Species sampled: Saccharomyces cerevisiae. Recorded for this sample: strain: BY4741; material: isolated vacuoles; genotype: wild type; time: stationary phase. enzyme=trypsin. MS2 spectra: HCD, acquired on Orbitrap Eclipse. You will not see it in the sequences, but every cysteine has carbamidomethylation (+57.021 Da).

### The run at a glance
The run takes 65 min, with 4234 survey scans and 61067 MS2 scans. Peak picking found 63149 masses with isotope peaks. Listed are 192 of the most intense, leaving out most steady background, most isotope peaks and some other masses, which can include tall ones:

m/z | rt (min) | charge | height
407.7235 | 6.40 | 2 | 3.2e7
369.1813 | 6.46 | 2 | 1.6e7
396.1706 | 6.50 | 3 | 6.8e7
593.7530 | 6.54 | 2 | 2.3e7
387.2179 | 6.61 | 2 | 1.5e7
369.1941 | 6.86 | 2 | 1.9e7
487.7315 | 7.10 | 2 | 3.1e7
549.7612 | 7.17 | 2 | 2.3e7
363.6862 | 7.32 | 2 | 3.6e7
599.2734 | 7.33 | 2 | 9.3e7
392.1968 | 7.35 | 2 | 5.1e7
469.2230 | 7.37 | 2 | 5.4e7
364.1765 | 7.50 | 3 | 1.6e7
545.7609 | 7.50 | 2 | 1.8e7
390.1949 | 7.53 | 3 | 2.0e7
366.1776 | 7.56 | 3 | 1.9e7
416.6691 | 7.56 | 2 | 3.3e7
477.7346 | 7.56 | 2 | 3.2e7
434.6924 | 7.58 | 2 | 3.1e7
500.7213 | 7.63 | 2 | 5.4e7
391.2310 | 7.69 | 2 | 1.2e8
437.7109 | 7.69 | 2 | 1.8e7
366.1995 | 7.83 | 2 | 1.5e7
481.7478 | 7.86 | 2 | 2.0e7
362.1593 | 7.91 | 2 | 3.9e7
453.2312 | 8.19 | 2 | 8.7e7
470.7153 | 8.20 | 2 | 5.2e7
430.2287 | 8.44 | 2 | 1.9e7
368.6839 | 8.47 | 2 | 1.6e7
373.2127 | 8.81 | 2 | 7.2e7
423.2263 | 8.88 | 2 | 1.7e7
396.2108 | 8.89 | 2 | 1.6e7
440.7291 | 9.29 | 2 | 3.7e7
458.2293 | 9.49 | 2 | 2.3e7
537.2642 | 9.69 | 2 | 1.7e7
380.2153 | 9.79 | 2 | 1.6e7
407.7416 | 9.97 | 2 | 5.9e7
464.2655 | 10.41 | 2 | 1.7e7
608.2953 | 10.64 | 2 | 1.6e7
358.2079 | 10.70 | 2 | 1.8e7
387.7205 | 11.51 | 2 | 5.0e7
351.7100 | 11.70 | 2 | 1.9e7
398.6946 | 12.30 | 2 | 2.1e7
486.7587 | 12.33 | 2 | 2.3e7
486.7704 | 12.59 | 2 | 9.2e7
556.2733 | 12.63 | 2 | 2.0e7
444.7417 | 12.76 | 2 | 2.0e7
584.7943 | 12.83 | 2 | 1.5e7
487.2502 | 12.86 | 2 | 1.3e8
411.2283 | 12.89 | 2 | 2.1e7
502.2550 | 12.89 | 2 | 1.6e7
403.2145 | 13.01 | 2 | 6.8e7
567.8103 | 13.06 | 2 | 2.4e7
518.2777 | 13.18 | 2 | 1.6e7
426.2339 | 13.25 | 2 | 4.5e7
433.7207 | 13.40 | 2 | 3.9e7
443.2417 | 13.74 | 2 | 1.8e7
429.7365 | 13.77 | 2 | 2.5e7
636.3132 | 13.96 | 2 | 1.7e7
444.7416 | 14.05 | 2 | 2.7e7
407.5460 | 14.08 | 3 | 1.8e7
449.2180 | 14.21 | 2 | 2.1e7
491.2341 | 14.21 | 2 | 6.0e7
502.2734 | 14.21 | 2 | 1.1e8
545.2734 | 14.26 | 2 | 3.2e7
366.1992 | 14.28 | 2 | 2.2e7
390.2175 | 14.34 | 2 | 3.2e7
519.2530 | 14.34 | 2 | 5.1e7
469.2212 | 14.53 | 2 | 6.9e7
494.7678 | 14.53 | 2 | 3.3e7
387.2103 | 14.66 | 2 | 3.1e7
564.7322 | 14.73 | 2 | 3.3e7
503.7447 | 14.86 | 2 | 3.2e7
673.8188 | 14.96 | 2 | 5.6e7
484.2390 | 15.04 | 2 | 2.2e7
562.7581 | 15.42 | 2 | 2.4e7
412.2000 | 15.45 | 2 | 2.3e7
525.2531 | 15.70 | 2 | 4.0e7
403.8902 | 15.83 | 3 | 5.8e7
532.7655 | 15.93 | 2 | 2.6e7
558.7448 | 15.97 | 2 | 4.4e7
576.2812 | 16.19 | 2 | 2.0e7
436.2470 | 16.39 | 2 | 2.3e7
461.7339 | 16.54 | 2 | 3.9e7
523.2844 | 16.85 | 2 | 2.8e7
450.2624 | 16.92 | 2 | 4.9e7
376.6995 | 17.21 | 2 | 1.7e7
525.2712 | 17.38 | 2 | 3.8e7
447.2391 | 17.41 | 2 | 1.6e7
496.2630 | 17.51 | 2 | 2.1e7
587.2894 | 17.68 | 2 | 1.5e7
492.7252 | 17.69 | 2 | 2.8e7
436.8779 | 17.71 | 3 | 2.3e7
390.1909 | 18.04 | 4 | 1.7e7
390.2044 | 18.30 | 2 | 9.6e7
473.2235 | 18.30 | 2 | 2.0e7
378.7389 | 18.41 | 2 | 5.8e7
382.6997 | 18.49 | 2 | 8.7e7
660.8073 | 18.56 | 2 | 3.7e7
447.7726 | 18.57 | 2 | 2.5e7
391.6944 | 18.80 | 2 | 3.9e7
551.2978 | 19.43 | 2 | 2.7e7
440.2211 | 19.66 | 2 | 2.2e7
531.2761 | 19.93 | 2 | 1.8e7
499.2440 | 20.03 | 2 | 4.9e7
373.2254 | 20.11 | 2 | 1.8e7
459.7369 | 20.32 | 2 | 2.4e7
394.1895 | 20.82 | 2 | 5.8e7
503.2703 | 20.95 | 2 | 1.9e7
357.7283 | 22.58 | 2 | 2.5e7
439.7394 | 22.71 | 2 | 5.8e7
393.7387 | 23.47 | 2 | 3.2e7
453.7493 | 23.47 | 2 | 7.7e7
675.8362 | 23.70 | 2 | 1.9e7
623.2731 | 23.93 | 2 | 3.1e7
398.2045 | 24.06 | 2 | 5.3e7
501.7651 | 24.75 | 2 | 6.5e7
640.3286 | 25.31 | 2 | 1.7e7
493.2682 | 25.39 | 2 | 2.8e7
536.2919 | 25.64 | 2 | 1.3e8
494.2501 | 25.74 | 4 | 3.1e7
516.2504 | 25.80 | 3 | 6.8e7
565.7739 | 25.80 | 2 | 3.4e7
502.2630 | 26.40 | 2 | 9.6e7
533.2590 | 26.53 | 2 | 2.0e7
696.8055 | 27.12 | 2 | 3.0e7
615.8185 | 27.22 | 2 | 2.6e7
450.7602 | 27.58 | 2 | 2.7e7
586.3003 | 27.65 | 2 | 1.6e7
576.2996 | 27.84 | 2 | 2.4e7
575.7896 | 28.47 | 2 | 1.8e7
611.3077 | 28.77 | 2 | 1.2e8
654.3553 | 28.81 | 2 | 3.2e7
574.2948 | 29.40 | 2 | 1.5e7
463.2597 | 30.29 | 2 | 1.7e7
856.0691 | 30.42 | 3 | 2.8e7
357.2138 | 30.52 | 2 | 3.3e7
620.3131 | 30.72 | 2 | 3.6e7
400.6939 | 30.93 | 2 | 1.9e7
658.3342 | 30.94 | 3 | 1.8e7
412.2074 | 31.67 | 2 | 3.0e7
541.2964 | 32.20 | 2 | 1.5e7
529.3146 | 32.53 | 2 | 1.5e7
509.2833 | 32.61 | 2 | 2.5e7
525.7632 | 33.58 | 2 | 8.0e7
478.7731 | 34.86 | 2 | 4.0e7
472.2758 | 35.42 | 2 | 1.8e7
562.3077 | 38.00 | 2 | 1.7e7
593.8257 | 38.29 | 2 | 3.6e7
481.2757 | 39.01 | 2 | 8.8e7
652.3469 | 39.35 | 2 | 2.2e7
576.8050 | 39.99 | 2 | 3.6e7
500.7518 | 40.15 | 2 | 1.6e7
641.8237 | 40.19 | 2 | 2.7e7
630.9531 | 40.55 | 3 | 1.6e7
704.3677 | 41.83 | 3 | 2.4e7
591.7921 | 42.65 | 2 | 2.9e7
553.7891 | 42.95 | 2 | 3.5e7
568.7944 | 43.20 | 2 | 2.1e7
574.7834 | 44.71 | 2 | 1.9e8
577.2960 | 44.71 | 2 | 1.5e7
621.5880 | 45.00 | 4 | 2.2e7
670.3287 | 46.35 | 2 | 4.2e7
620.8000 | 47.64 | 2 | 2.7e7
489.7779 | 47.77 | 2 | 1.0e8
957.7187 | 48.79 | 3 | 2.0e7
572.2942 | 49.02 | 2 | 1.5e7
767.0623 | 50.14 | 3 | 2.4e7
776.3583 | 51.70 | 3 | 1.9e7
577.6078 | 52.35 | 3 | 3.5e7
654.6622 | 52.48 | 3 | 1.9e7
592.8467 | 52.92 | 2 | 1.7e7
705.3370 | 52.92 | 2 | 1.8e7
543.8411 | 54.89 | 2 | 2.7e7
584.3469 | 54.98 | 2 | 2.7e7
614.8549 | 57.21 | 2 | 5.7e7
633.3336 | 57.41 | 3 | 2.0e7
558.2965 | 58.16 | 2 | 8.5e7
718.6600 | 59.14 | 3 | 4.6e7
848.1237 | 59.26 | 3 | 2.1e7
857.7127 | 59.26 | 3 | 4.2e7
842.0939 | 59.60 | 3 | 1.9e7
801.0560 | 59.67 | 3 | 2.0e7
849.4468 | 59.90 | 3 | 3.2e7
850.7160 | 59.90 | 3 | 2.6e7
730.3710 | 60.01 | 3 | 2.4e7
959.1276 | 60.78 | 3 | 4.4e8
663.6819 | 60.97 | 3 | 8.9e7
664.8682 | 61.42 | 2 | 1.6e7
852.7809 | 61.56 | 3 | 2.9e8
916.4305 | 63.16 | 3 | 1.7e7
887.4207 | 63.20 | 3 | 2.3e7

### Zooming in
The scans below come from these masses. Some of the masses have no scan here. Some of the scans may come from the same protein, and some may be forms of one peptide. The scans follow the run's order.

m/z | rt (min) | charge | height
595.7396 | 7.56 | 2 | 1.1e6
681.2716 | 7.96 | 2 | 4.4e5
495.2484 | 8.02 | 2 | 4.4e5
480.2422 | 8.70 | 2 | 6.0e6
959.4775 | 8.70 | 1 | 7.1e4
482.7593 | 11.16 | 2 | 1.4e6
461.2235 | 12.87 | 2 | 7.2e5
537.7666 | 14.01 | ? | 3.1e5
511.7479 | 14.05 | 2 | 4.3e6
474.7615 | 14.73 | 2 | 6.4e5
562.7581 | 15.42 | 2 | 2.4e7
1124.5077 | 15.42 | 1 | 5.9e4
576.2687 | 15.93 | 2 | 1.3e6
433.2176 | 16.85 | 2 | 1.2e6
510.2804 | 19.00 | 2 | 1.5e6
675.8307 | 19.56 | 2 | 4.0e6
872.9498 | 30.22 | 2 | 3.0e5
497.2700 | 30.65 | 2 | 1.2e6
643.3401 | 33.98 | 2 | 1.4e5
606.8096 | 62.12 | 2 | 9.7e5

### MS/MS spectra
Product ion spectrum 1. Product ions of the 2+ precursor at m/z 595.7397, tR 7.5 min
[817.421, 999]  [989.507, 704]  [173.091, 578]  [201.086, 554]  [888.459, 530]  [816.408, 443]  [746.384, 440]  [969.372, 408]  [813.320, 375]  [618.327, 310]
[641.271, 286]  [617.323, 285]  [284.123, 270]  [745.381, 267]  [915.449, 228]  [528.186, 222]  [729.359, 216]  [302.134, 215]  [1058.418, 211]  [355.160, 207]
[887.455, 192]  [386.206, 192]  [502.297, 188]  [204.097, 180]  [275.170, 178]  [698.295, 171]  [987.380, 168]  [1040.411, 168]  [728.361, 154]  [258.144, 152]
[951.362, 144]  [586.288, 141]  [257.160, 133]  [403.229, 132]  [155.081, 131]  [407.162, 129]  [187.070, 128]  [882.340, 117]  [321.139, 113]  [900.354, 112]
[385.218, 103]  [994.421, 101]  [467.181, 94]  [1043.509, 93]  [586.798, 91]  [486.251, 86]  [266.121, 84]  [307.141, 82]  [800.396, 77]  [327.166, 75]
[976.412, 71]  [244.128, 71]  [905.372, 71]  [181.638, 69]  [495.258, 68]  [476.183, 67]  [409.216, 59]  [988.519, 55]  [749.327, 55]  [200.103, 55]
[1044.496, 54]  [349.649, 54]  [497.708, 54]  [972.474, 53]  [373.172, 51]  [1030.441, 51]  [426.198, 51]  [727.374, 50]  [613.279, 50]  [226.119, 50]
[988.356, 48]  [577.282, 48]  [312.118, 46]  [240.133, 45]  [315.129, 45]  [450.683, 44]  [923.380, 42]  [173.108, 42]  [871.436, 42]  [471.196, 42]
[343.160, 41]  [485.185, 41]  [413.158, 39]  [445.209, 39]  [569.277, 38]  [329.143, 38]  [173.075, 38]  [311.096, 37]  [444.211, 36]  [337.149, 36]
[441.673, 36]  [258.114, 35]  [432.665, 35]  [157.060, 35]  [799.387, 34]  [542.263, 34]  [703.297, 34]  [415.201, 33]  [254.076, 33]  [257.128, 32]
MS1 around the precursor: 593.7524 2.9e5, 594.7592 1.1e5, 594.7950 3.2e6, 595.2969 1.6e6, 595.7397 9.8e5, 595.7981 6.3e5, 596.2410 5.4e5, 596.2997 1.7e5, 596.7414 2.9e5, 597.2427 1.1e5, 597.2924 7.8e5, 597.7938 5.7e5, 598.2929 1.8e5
Possible identities:
1. HQM[Oxidation]DLGDSSAN (confidence 99%)
From: GTP-binding protein YPT31/YPT8 (YPT31, P38555)
Fragment assignments: y2-NH3 at 187.070, y2 at 204.097, b2 at 266.121, b5 2+ at 321.139, b6 2+ at 349.649, int. LGDS at 373.172, b7 2+ at 407.162, b3 at 413.158, b8-H2O 2+ at 441.673, b8 2+ at 450.683, b9-H2O 2+ at 485.185, b4 at 528.186, a5 at 613.279, b5 at 641.271, b6 at 698.295, b7 at 813.320, b8-H2O at 882.340, b8 at 900.354, b9-CH4SO at 923.380, b9-H2O at 969.372, b9 at 987.380, b10-CH4SO at 994.421, b10-H2O at 1040.411, b10 at 1058.418

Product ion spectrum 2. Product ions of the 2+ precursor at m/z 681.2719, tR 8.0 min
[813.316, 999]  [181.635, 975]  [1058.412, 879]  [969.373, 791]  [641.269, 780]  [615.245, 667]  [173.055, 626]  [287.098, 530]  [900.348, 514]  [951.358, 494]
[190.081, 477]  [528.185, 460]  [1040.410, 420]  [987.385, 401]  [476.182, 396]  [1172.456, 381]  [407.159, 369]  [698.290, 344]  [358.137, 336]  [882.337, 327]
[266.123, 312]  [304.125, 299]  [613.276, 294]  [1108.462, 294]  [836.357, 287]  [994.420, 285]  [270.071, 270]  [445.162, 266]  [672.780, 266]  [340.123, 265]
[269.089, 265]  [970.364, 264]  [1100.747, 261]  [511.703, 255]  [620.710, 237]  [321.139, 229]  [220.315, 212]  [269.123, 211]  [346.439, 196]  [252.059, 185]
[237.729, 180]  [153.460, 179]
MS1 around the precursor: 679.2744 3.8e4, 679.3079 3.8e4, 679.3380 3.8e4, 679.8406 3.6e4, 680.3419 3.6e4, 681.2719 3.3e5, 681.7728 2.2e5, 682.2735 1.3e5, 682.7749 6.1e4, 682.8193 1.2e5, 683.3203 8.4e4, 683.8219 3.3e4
Compared with scan 1, the neutral mass is about 171.06 Da heavier. Recurring here: that scan's b4, b5, b6, b7, b7 2+, b8, b9 and b10.
Possible identities:
1. HQM[Oxidation]DLGDSSANGN (confidence 99%)
From: GTP-binding protein YPT31/YPT8 (YPT31, P38555)
Fragment assignments: y2-NH3 at 173.055, y2 at 190.081, b2 at 266.123, y3-NH3 at 287.098, y3 at 304.125, y4-NH3 at 358.137, b7 2+ at 407.159, y5-NH3 at 445.162, b4 at 528.185, a5 at 613.276, b12 2+ at 615.245, b5 at 641.269, b6 at 698.290, b7 at 813.316, b8-H2O at 882.337, b8 at 900.348, b9-H2O at 969.373, b9-NH3 at 970.364, b9 at 987.385, b10-CH4SO at 994.420, b10-H2O at 1040.410, b10 at 1058.412, b11-CH4SO at 1108.462, b11 at 1172.456

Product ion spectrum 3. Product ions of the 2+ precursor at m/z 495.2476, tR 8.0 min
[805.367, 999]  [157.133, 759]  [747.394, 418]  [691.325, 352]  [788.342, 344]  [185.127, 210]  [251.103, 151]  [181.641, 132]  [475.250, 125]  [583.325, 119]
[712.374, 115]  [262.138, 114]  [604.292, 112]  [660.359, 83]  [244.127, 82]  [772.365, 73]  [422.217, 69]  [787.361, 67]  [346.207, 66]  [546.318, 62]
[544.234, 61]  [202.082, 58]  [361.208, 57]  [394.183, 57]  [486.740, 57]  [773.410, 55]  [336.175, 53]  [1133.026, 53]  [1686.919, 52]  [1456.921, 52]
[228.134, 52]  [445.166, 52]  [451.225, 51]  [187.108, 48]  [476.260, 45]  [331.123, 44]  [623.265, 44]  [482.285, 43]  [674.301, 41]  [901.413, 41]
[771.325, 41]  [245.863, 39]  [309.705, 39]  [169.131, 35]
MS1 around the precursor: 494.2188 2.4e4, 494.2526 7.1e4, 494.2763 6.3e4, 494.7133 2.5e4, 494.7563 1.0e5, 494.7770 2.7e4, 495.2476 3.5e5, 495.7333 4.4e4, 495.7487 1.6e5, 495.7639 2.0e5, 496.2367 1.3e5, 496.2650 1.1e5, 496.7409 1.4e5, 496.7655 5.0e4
Possible identities:
1. ALNSENVDK (confidence 99%)
From: GTP-binding protein YPT31/YPT8 (YPT31, P38555)
Fragment assignments: a2 at 157.133, b2 at 185.127, int. NS at 202.082, int. LN at 228.134, y2-H2O at 244.127, y2 at 262.138, int. NSE at 331.123, y3 at 361.208, y7-H2O 2+ at 394.183, int. NSEN at 445.166, y4 at 475.250, y5 at 604.292, y6-NH3 at 674.301, y6 at 691.325, y7-H2O at 787.361, y7-NH3 at 788.342, y7 at 805.367

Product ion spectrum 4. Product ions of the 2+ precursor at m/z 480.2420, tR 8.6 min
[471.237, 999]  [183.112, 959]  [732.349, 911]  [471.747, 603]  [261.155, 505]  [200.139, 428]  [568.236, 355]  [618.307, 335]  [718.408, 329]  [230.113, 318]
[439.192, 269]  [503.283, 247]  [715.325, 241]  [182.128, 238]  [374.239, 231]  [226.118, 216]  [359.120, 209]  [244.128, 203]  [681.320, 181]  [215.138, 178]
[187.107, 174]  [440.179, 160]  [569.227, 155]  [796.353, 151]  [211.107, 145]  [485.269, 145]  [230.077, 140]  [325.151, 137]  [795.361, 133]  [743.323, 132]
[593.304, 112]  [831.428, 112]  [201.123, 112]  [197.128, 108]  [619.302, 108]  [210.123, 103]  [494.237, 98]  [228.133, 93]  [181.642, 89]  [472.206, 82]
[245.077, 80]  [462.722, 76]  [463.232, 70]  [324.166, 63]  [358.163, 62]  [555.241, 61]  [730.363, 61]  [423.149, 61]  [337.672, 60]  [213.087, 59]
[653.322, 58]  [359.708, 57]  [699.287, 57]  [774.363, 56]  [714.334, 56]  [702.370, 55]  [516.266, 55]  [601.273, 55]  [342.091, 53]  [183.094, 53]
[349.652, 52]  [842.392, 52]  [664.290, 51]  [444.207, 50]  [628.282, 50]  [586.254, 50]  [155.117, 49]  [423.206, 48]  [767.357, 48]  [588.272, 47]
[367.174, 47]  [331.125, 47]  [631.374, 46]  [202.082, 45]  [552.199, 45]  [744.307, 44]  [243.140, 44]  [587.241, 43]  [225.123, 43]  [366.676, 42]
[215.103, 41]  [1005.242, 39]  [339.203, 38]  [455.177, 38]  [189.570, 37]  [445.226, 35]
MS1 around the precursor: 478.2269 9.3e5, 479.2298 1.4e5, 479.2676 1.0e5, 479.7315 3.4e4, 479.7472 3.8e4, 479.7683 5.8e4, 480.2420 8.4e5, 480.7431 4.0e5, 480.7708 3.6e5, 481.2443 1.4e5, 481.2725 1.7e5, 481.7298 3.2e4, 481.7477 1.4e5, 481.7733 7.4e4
Possible identities:
1. QVNDELNK (confidence 99%)
From: V-type proton ATPase subunit E (VMA4, P22203)
Fragment assignments: a2 at 200.139, int. ND-CO at 202.082, b2-H2O at 210.123, b2-NH3 at 211.107, b2 at 228.133, int. ND at 230.077, y4-H2O 2+ at 243.140, y2-NH3 at 244.128, int. DE at 245.077, y2 at 261.155, b3-H2O at 324.166, b3-NH3 at 325.151, y6-NH3 2+ at 358.163, int. NDE at 359.120, y6 2+ at 366.676, y3 at 374.239, b4-H2O at 439.192, b4-NH3 at 440.179, p-H2O 2+ at 471.237, int. NDEL at 472.206, y4-H2O at 485.269, y4 at 503.283, b5-H2O at 568.236, b5-NH3 at 569.227, b5 at 586.254, y5-NH3 at 601.273, y5 at 618.307, b6-H2O at 681.320, y6-H2O at 714.334, y6-NH3 at 715.325, y6 at 732.349, b7-H2O at 795.361, b7-NH3 at 796.353, y7 at 831.428

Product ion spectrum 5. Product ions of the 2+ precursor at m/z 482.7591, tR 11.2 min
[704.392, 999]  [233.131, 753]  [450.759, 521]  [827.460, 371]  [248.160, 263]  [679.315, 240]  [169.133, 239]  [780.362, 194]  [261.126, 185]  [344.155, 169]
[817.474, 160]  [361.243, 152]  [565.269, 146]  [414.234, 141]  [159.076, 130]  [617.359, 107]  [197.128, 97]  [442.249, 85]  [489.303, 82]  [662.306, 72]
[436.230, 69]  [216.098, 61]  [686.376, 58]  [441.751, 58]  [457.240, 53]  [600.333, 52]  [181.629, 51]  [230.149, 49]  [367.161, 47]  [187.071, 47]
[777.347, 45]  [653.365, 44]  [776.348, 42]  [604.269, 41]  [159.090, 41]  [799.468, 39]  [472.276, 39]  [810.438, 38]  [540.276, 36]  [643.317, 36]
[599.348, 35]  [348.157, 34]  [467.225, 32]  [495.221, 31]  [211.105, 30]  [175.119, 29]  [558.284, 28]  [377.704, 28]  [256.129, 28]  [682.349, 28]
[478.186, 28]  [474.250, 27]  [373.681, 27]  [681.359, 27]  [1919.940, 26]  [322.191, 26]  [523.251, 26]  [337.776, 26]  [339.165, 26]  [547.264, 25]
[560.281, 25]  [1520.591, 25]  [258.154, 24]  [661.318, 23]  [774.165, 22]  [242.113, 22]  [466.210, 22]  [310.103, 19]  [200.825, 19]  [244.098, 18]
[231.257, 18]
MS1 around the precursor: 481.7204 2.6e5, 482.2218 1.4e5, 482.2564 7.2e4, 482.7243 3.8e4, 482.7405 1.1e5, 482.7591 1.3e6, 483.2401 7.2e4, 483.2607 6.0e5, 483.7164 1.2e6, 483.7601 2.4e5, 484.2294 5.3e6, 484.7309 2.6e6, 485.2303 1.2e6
Possible identities:
1. M[Oxidation]LSQQITK (confidence 99%)
From: V-type proton ATPase subunit E (VMA4, P22203)
Fragment assignments: b2-CH4SO at 197.128, int. SQ at 216.098, y2-H2O at 230.149, a2 at 233.131, y2 at 248.160, b2 at 261.126, int. SQQ at 344.155, b3 at 348.157, y3 at 361.243, p-CH4SO 2+ at 450.759, int. LSQQ at 457.240, y4-NH3 at 472.276, p-NH3 2+ at 474.250, y4 at 489.303, b5-CH4SO at 540.276, y5-H2O at 599.348, y5-NH3 at 600.333, b5 at 604.269, y5 at 617.359, y6-H2O at 686.376, y6 at 704.392, y7-H2O at 799.468, y7 at 817.474

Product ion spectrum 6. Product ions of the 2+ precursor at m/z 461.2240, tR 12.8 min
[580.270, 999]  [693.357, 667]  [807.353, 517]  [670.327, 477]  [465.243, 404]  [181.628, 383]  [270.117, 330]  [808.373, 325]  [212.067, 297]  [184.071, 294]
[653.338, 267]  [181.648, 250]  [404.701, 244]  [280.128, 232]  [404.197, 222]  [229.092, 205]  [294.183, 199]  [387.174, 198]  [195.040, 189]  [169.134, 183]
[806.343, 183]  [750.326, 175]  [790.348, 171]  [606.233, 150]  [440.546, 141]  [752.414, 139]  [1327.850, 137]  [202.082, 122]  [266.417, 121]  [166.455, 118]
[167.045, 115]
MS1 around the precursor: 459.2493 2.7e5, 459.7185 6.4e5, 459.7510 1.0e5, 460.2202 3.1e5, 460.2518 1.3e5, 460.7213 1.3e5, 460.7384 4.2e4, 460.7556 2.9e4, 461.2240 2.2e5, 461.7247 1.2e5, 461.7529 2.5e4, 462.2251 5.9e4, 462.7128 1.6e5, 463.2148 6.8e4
Possible identities:
1. NNIDGNFK (confidence 99%)
From: V-type proton ATPase subunit E (VMA4, P22203)
Fragment assignments: b2-NH3 at 212.067, b2 at 229.092, y2 at 294.183, y7 2+ at 404.197, y4 at 465.243, y5 at 580.270, y6 at 693.357

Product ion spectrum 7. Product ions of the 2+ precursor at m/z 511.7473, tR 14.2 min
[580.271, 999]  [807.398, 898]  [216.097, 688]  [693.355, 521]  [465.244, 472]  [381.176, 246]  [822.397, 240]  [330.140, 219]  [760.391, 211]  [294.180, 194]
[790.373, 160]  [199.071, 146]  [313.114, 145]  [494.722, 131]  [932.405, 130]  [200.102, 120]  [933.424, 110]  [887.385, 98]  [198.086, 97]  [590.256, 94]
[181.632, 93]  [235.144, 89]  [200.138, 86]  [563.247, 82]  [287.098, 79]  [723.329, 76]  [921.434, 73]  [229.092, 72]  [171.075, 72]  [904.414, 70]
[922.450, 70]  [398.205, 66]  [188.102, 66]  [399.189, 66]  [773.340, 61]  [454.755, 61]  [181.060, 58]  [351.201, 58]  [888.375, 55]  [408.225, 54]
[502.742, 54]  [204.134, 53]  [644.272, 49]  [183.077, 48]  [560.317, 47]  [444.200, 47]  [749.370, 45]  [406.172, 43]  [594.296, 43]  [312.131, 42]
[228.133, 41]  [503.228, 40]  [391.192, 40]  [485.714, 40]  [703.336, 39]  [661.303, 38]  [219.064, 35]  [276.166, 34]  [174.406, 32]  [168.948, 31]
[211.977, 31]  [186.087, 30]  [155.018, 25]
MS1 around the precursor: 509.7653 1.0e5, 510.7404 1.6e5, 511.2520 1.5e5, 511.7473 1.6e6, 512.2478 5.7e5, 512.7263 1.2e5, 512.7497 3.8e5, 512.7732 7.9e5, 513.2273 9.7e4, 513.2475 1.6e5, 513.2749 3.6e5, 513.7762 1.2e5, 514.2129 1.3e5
Against scan 6, this peptide measures about 101.05 Da heavier. Recurring here: scan 6's y2, y4, y5 and y6. Shifted by that mass: that scan's b2 to 330.140 (b3 here).
Possible identities:
1. TNNIDGNFK (confidence 99%)
From: V-type proton ATPase subunit E (VMA4, P22203)
Fragment assignments: a2 at 188.102, b2-H2O at 198.086, b2-NH3 at 199.071, int. NI-CO at 200.138, b2 at 216.097, int. NI at 228.133, int. NN at 229.092, int. DGN at 287.098, y2 at 294.180, b3-H2O at 312.131, b3-NH3 at 313.114, b3 at 330.140, y3-NH3 at 391.192, y3 at 408.225, y4 at 465.244, p-H2O 2+ at 502.742, p-NH3 2+ at 503.228, y5-NH3 at 563.247, y5 at 580.271, y6 at 693.355, y7-NH3 at 790.373, y7 at 807.398, y8-NH3 at 904.414, y8 at 921.434

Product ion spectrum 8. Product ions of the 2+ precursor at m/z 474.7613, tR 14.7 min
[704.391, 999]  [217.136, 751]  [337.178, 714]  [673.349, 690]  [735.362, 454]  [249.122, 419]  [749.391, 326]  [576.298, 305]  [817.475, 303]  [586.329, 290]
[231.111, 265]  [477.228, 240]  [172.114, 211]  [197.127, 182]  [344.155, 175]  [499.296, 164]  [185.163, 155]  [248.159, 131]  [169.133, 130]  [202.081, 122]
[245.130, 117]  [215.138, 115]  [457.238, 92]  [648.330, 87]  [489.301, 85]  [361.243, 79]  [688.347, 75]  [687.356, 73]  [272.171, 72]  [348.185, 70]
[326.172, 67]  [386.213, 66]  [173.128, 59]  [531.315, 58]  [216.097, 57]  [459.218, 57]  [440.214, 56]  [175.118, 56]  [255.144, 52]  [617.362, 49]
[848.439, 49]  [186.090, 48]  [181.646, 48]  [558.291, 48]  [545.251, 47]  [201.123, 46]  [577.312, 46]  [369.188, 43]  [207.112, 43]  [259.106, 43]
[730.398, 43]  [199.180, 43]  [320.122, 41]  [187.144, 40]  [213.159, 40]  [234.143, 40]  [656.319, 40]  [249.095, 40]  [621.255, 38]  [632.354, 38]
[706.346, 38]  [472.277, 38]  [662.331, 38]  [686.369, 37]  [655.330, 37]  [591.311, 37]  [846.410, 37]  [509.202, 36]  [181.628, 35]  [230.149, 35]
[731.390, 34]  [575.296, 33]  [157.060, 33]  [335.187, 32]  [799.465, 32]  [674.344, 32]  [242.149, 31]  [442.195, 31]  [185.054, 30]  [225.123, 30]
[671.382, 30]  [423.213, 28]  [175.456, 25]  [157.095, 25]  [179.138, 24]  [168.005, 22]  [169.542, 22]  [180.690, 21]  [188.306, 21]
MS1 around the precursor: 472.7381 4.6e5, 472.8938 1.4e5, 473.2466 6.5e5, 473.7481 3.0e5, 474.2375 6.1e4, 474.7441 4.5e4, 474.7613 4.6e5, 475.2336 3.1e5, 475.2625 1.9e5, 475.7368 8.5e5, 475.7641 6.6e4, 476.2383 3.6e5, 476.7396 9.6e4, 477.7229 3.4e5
Relative to scan 5, this peptide measures about 16.00 Da lighter. Shared peaks include that scan's y2, y3, y4, y5, y6 and y7. Shifted by that mass: scan 5's b2 to 245.130.
Possible identities:
1. MLSQQITK (confidence 99%)
From: V-type proton ATPase subunit E (VMA4, P22203)
Fragment assignments: a2 at 217.136, y2-H2O at 230.149, b2 at 245.130, y2 at 248.159, int. SQQ at 344.155, y3 at 361.243, int. LSQQ at 457.238, y4-NH3 at 472.277, y4 at 489.301, y5 at 617.362, y6 at 704.391, y7-H2O at 799.465, y7 at 817.475

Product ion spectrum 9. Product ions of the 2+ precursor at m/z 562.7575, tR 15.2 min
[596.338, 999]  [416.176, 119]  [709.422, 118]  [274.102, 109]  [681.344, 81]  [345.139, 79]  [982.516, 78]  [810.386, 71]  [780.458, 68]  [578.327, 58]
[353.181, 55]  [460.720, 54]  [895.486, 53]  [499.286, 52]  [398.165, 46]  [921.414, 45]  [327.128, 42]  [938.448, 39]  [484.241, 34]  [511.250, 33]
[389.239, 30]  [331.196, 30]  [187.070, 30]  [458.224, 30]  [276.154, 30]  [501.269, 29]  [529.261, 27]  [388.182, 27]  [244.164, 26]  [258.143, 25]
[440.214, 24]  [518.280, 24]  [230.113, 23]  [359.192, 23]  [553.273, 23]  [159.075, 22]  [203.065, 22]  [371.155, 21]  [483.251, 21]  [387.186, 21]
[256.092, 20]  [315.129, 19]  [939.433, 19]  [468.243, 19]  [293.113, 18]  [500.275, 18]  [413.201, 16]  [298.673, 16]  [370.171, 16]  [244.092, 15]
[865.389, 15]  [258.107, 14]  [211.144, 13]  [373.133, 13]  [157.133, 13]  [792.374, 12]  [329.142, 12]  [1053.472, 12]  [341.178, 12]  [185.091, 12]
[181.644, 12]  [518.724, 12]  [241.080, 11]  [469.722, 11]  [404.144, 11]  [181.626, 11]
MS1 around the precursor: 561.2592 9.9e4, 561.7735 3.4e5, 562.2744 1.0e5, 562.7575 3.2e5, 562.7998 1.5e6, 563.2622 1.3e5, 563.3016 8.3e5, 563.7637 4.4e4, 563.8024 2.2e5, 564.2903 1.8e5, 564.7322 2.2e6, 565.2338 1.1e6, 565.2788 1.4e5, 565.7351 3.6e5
Possible identities:
1. ADQEYEIEK (confidence 99%)
From: V-type proton ATPase subunit E (VMA4, P22203)
Fragment assignments: a2 at 159.075, b2 at 187.070, y2-H2O at 258.143, y2 at 276.154, b3 at 315.129, y5 2+ at 341.178, y3 at 389.239, y7-H2O 2+ at 460.720, y7 2+ at 469.722, y4-H2O at 500.275, y4 at 518.280, y8-NH3 2+ at 518.724, y5 at 681.344, y6-H2O at 792.374, y6 at 810.386, y7-NH3 at 921.414, y7 at 938.448, y8 at 1053.472

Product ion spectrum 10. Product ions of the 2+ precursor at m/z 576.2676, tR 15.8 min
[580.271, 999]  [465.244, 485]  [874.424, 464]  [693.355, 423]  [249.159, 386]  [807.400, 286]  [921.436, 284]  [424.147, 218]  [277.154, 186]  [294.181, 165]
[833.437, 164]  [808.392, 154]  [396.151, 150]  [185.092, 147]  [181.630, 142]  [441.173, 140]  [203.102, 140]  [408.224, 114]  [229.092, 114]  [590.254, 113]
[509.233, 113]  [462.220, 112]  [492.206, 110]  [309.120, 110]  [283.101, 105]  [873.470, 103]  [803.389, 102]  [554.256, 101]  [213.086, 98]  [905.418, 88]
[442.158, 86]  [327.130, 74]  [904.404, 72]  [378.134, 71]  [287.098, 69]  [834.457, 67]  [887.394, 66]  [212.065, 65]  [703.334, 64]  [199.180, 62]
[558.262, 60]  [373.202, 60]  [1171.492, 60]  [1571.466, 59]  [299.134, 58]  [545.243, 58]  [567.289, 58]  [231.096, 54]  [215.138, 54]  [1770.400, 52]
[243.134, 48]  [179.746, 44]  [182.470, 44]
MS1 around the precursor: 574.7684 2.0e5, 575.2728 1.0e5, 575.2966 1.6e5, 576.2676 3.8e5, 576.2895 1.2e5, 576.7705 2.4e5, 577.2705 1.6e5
Compared with scan 7, the neutral mass is about 129.04 Da heavier. Shared peaks include scan 7's y2, y3, y4, y5, y6, y7 and y8.
Possible identities:
1. ETNNIDGNFK (confidence 99%)
From: V-type proton ATPase subunit E (VMA4, P22203)
Fragment assignments: a2 at 203.102, b2-H2O at 213.086, int. NN at 229.092, b2 at 231.096, y2-NH3 at 277.154, int. DGN at 287.098, y2 at 294.181, b3-H2O at 327.130, y3 at 408.224, b4-H2O at 441.173, b4-NH3 at 442.158, y4 at 465.244, b5-H2O at 554.256, y5 at 580.271, y6 at 693.355, y7 at 807.400, y8-NH3 at 904.404, y8 at 921.436

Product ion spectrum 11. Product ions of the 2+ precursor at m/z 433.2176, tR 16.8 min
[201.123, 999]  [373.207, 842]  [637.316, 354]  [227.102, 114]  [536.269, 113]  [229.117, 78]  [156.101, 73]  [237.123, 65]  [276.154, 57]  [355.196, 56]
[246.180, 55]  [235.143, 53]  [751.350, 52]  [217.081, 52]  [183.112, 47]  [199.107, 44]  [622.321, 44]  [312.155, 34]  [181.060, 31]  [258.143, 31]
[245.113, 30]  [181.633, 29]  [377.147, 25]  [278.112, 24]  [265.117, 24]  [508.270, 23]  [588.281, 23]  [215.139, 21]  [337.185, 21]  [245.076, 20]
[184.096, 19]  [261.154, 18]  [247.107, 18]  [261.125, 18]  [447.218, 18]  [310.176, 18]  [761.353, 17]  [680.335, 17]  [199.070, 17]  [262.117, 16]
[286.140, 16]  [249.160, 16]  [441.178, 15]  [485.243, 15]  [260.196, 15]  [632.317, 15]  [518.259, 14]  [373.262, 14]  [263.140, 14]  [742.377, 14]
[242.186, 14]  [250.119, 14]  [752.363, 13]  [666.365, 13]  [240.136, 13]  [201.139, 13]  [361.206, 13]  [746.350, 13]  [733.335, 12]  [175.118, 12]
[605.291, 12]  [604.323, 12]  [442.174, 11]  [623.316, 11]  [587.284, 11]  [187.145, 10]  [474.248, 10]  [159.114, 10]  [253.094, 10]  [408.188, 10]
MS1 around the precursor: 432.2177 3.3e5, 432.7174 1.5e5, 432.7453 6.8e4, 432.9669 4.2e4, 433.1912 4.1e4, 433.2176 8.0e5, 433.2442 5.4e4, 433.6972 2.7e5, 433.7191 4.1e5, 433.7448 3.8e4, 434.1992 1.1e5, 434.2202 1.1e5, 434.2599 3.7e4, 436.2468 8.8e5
Possible identities:
1. DITYPEK (confidence 85%)
2. none of these (confidence 15%)
From: Protein SOP4 (SOP4, P39543)
Fragment assignments: int. IT-CO at 187.145, int. PE-CO at 199.107, a2 at 201.123, int. IT at 215.139, int. PE at 227.102, b2 at 229.117, int. TY-CO at 237.123, int. TY-H2O at 247.107, y2-H2O at 258.143, int. YP at 261.125, int. TY at 265.117, y2 at 276.154, b3-H2O at 312.155, y3-H2O at 355.196, y3 at 373.207, y4-H2O at 518.259, y4 at 536.269, y5 at 637.316

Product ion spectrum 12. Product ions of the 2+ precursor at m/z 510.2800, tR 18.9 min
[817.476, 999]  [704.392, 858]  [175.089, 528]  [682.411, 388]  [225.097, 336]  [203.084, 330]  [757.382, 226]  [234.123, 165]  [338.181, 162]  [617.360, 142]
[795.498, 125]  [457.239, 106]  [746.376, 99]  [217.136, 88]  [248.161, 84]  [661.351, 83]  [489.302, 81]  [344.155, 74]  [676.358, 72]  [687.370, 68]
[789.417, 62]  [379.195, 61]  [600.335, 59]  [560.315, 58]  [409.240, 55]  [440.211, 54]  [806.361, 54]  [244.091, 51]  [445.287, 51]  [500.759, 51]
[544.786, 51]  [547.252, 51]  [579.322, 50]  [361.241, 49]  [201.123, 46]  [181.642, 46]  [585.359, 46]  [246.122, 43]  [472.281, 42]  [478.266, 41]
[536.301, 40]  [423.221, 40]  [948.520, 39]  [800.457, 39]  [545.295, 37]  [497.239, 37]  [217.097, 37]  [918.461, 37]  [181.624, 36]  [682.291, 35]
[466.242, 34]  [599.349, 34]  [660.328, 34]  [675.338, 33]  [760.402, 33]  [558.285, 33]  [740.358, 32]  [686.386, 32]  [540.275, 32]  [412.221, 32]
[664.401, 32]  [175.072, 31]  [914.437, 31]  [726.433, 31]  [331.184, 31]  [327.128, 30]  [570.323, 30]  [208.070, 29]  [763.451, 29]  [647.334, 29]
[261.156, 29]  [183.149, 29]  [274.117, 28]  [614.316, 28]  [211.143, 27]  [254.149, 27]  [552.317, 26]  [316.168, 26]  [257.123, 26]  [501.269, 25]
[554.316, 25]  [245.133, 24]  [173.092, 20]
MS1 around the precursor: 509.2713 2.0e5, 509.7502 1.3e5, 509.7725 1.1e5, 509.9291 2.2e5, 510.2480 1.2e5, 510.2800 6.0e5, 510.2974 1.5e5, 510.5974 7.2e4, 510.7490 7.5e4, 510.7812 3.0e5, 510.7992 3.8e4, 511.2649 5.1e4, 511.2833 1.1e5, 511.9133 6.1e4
Compared with scan 8, this peptide measures about 71.04 Da heavier. Shared peaks include scan 8's y2, y3, y4, y5, y6 and y7. Moved by the same mass: scan 8's b2 to 316.168 (b3 here).
Possible identities:
1. AMLSQQITK (confidence 99%)
From: V-type proton ATPase subunit E (VMA4, P22203)
Fragment assignments: a2 at 175.089, int. LS at 201.123, b2 at 203.084, int. ML-CO at 217.136, int. ML at 245.133, y2 at 248.161, int. QQ at 257.123, b3 at 316.168, int. SQQ at 344.155, y3 at 361.241, y7 2+ at 409.240, int. LSQQ at 457.239, y4 at 489.302, y5-H2O at 599.349, y5-NH3 at 600.335, y5 at 617.360, y6-H2O at 686.386, y6-NH3 at 687.370, y6 at 704.392, y7-NH3 at 800.457, y7 at 817.476, y8 at 948.520

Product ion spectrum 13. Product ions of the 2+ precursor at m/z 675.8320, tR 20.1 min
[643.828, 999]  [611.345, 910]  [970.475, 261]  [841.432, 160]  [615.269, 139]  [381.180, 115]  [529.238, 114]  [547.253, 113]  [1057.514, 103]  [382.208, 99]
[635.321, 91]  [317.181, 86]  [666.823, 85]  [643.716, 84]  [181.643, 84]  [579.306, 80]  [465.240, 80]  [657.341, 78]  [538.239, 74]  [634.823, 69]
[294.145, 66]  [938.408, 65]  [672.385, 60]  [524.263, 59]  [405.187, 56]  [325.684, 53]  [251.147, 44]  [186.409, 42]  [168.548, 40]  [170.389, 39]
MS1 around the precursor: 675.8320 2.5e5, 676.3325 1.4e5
Possible identities:
1. ERDVDLIESM[Oxidation]K (confidence 65%)
2. none of these (confidence 35%)
From: V-type proton ATPase subunit E (VMA4, P22203), if the peptide is right
Fragment assignments: y2 at 294.145, y3-CH4SO at 317.181, y3 at 381.180, b5 at 615.269, p-CH4SO 2+ at 643.828, p-H2O 2+ at 666.823, y6-CH4SO at 672.385, b7 at 841.432, b8 at 970.475, b9 at 1057.514

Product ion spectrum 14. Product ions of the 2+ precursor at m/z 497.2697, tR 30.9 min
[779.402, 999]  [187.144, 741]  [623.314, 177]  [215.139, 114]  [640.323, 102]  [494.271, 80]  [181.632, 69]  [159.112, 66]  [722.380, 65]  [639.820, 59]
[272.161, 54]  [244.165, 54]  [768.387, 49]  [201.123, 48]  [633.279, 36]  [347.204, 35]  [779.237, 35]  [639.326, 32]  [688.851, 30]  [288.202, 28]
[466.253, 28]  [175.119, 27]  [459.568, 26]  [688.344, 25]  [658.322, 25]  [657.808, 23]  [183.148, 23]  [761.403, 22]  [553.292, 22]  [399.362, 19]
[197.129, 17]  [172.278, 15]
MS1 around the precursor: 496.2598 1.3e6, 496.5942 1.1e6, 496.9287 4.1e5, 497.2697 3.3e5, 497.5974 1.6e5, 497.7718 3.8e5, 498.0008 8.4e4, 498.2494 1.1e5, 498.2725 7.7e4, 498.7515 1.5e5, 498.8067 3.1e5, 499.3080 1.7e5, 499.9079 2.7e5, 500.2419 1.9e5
Possible identities:
1. TIGVEFATR (confidence 99%)
From: GTP-binding protein YPT31/YPT8 (YPT31, P38555) (or a close relative)
Fragment assignments: y1 at 175.119, a2 at 187.144, b2-H2O at 197.129, b2 at 215.139, a3 at 244.165, b3 at 272.161, y3 at 347.204, y4 at 494.271, y5 at 623.314, y6 at 722.380, y7 at 779.402

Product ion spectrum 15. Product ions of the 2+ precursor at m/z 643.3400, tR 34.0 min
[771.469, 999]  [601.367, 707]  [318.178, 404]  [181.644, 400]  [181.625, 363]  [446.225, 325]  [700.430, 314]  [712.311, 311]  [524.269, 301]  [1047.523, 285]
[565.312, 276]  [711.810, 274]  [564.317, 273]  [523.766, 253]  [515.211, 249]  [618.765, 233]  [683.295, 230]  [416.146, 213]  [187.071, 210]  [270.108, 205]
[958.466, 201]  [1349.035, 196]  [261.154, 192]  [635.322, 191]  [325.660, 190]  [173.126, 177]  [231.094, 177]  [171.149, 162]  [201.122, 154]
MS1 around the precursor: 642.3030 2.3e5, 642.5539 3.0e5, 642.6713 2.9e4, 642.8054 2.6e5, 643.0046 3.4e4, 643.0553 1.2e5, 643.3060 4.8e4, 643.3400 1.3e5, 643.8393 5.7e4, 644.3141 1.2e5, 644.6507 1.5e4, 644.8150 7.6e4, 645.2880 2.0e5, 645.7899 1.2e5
Possible identities:
1. ADDNVAVGLIGNK (confidence 99%)
From: GTP-binding protein YPT31/YPT8 (YPT31, P38555) (or a close relative)
Fragment assignments: b2 at 187.071, y2 at 261.154, y3 at 318.178, b4 at 416.146, b5 at 515.211, y6 at 601.367, y7 at 700.430, y8 at 771.469

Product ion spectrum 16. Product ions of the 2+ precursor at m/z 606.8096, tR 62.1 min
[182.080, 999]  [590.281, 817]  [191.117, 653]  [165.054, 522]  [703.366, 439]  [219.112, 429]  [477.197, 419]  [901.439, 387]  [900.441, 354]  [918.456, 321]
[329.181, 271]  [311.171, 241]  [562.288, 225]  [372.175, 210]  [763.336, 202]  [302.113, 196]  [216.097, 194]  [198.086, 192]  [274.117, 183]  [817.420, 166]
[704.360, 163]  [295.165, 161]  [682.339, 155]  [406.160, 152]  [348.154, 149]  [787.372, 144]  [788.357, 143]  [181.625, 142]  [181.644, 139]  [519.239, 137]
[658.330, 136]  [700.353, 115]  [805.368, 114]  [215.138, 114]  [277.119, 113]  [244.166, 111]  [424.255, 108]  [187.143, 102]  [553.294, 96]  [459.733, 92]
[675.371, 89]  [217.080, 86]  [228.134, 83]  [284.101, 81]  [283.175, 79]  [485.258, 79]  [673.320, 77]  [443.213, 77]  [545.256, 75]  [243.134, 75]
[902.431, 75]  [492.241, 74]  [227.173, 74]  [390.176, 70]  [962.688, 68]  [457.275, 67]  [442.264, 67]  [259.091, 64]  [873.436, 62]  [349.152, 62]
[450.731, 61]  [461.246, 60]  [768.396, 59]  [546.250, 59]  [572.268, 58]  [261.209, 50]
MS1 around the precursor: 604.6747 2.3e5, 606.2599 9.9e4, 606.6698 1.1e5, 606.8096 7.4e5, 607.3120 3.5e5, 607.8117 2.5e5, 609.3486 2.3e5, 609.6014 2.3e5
Possible identities:
1. AFEELINTIY (confidence 99%)
From: GTP-binding protein YPT31/YPT8 (YPT31, P38555)
Fragment assignments: y1 at 182.080, int. TI-CO at 187.143, a2 at 191.117, int. NT-H2O at 198.086, int. TI at 215.138, int. NT at 216.097, b2 at 219.112, int. LI at 227.173, int. IN at 228.134, int. EL at 243.134, int. EE at 259.091, int. FE at 277.119, y2 at 295.165, int. INT-H2O at 311.171, int. INT at 329.181, b3 at 348.154, int. EEL at 372.175, int. FEE at 406.160, int. LINT at 442.264, b4 at 477.197, int. EELI at 485.258, y4-H2O at 492.241, a5 at 562.288, b5-H2O at 572.268, b5 at 590.281, a6 at 675.371, b6 at 703.366, b8-H2O at 900.441, b8-H2O M+1 at 901.439, b8 at 918.456

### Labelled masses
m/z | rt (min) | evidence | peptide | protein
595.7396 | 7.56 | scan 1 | HQM[Oxidation]DLGDSSAN | YPT31
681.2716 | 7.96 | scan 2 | HQM[Oxidation]DLGDSSANGN | YPT31
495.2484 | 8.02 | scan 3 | ALNSENVDK | YPT31
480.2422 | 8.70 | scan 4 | QVNDELNK | VMA4
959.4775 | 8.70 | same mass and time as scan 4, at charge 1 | QVNDELNK | VMA4
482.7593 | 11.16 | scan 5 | M[Oxidation]LSQQITK | VMA4
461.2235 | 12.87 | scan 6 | NNIDGNFK | VMA4
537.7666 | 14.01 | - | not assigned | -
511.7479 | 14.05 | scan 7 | TNNIDGNFK | VMA4
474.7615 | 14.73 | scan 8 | MLSQQITK | VMA4
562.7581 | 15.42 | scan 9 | ADQEYEIEK | VMA4
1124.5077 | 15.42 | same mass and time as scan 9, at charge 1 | ADQEYEIEK | VMA4
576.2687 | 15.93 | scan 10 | ETNNIDGNFK | VMA4
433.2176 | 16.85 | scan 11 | DITYPEK | SOP4
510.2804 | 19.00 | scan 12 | AMLSQQITK | VMA4
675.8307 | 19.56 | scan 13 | ERDVDLIESM[Oxidation]K (uncertain) | VMA4, if the peptide is right
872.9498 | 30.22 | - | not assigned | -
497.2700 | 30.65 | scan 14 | TIGVEFATR | YPT31 (or a close relative)
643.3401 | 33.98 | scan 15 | ADDNVAVGLIGNK | YPT31 (or a close relative)
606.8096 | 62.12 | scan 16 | AFEELINTIY | YPT31

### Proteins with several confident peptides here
- Scans 1, 2, 3, 14, 15 and 16: 6 peptides of GTP-binding protein YPT31/YPT8 (YPT31, P38555). These scans cover residues 45-53, 115-127, 157-175 and 181-193 of its 223 residues. 2 of the peptides could also come from a close relative.
- Scans 4, 5, 6, 7, 8, 9, 10 and 12: 7 peptides of V-type proton ATPase subunit E (VMA4, P22203). These scans cover residues 12-19, 39-47, 54-63 and 69-77 of its 233 residues. Scan 13 may belong here too.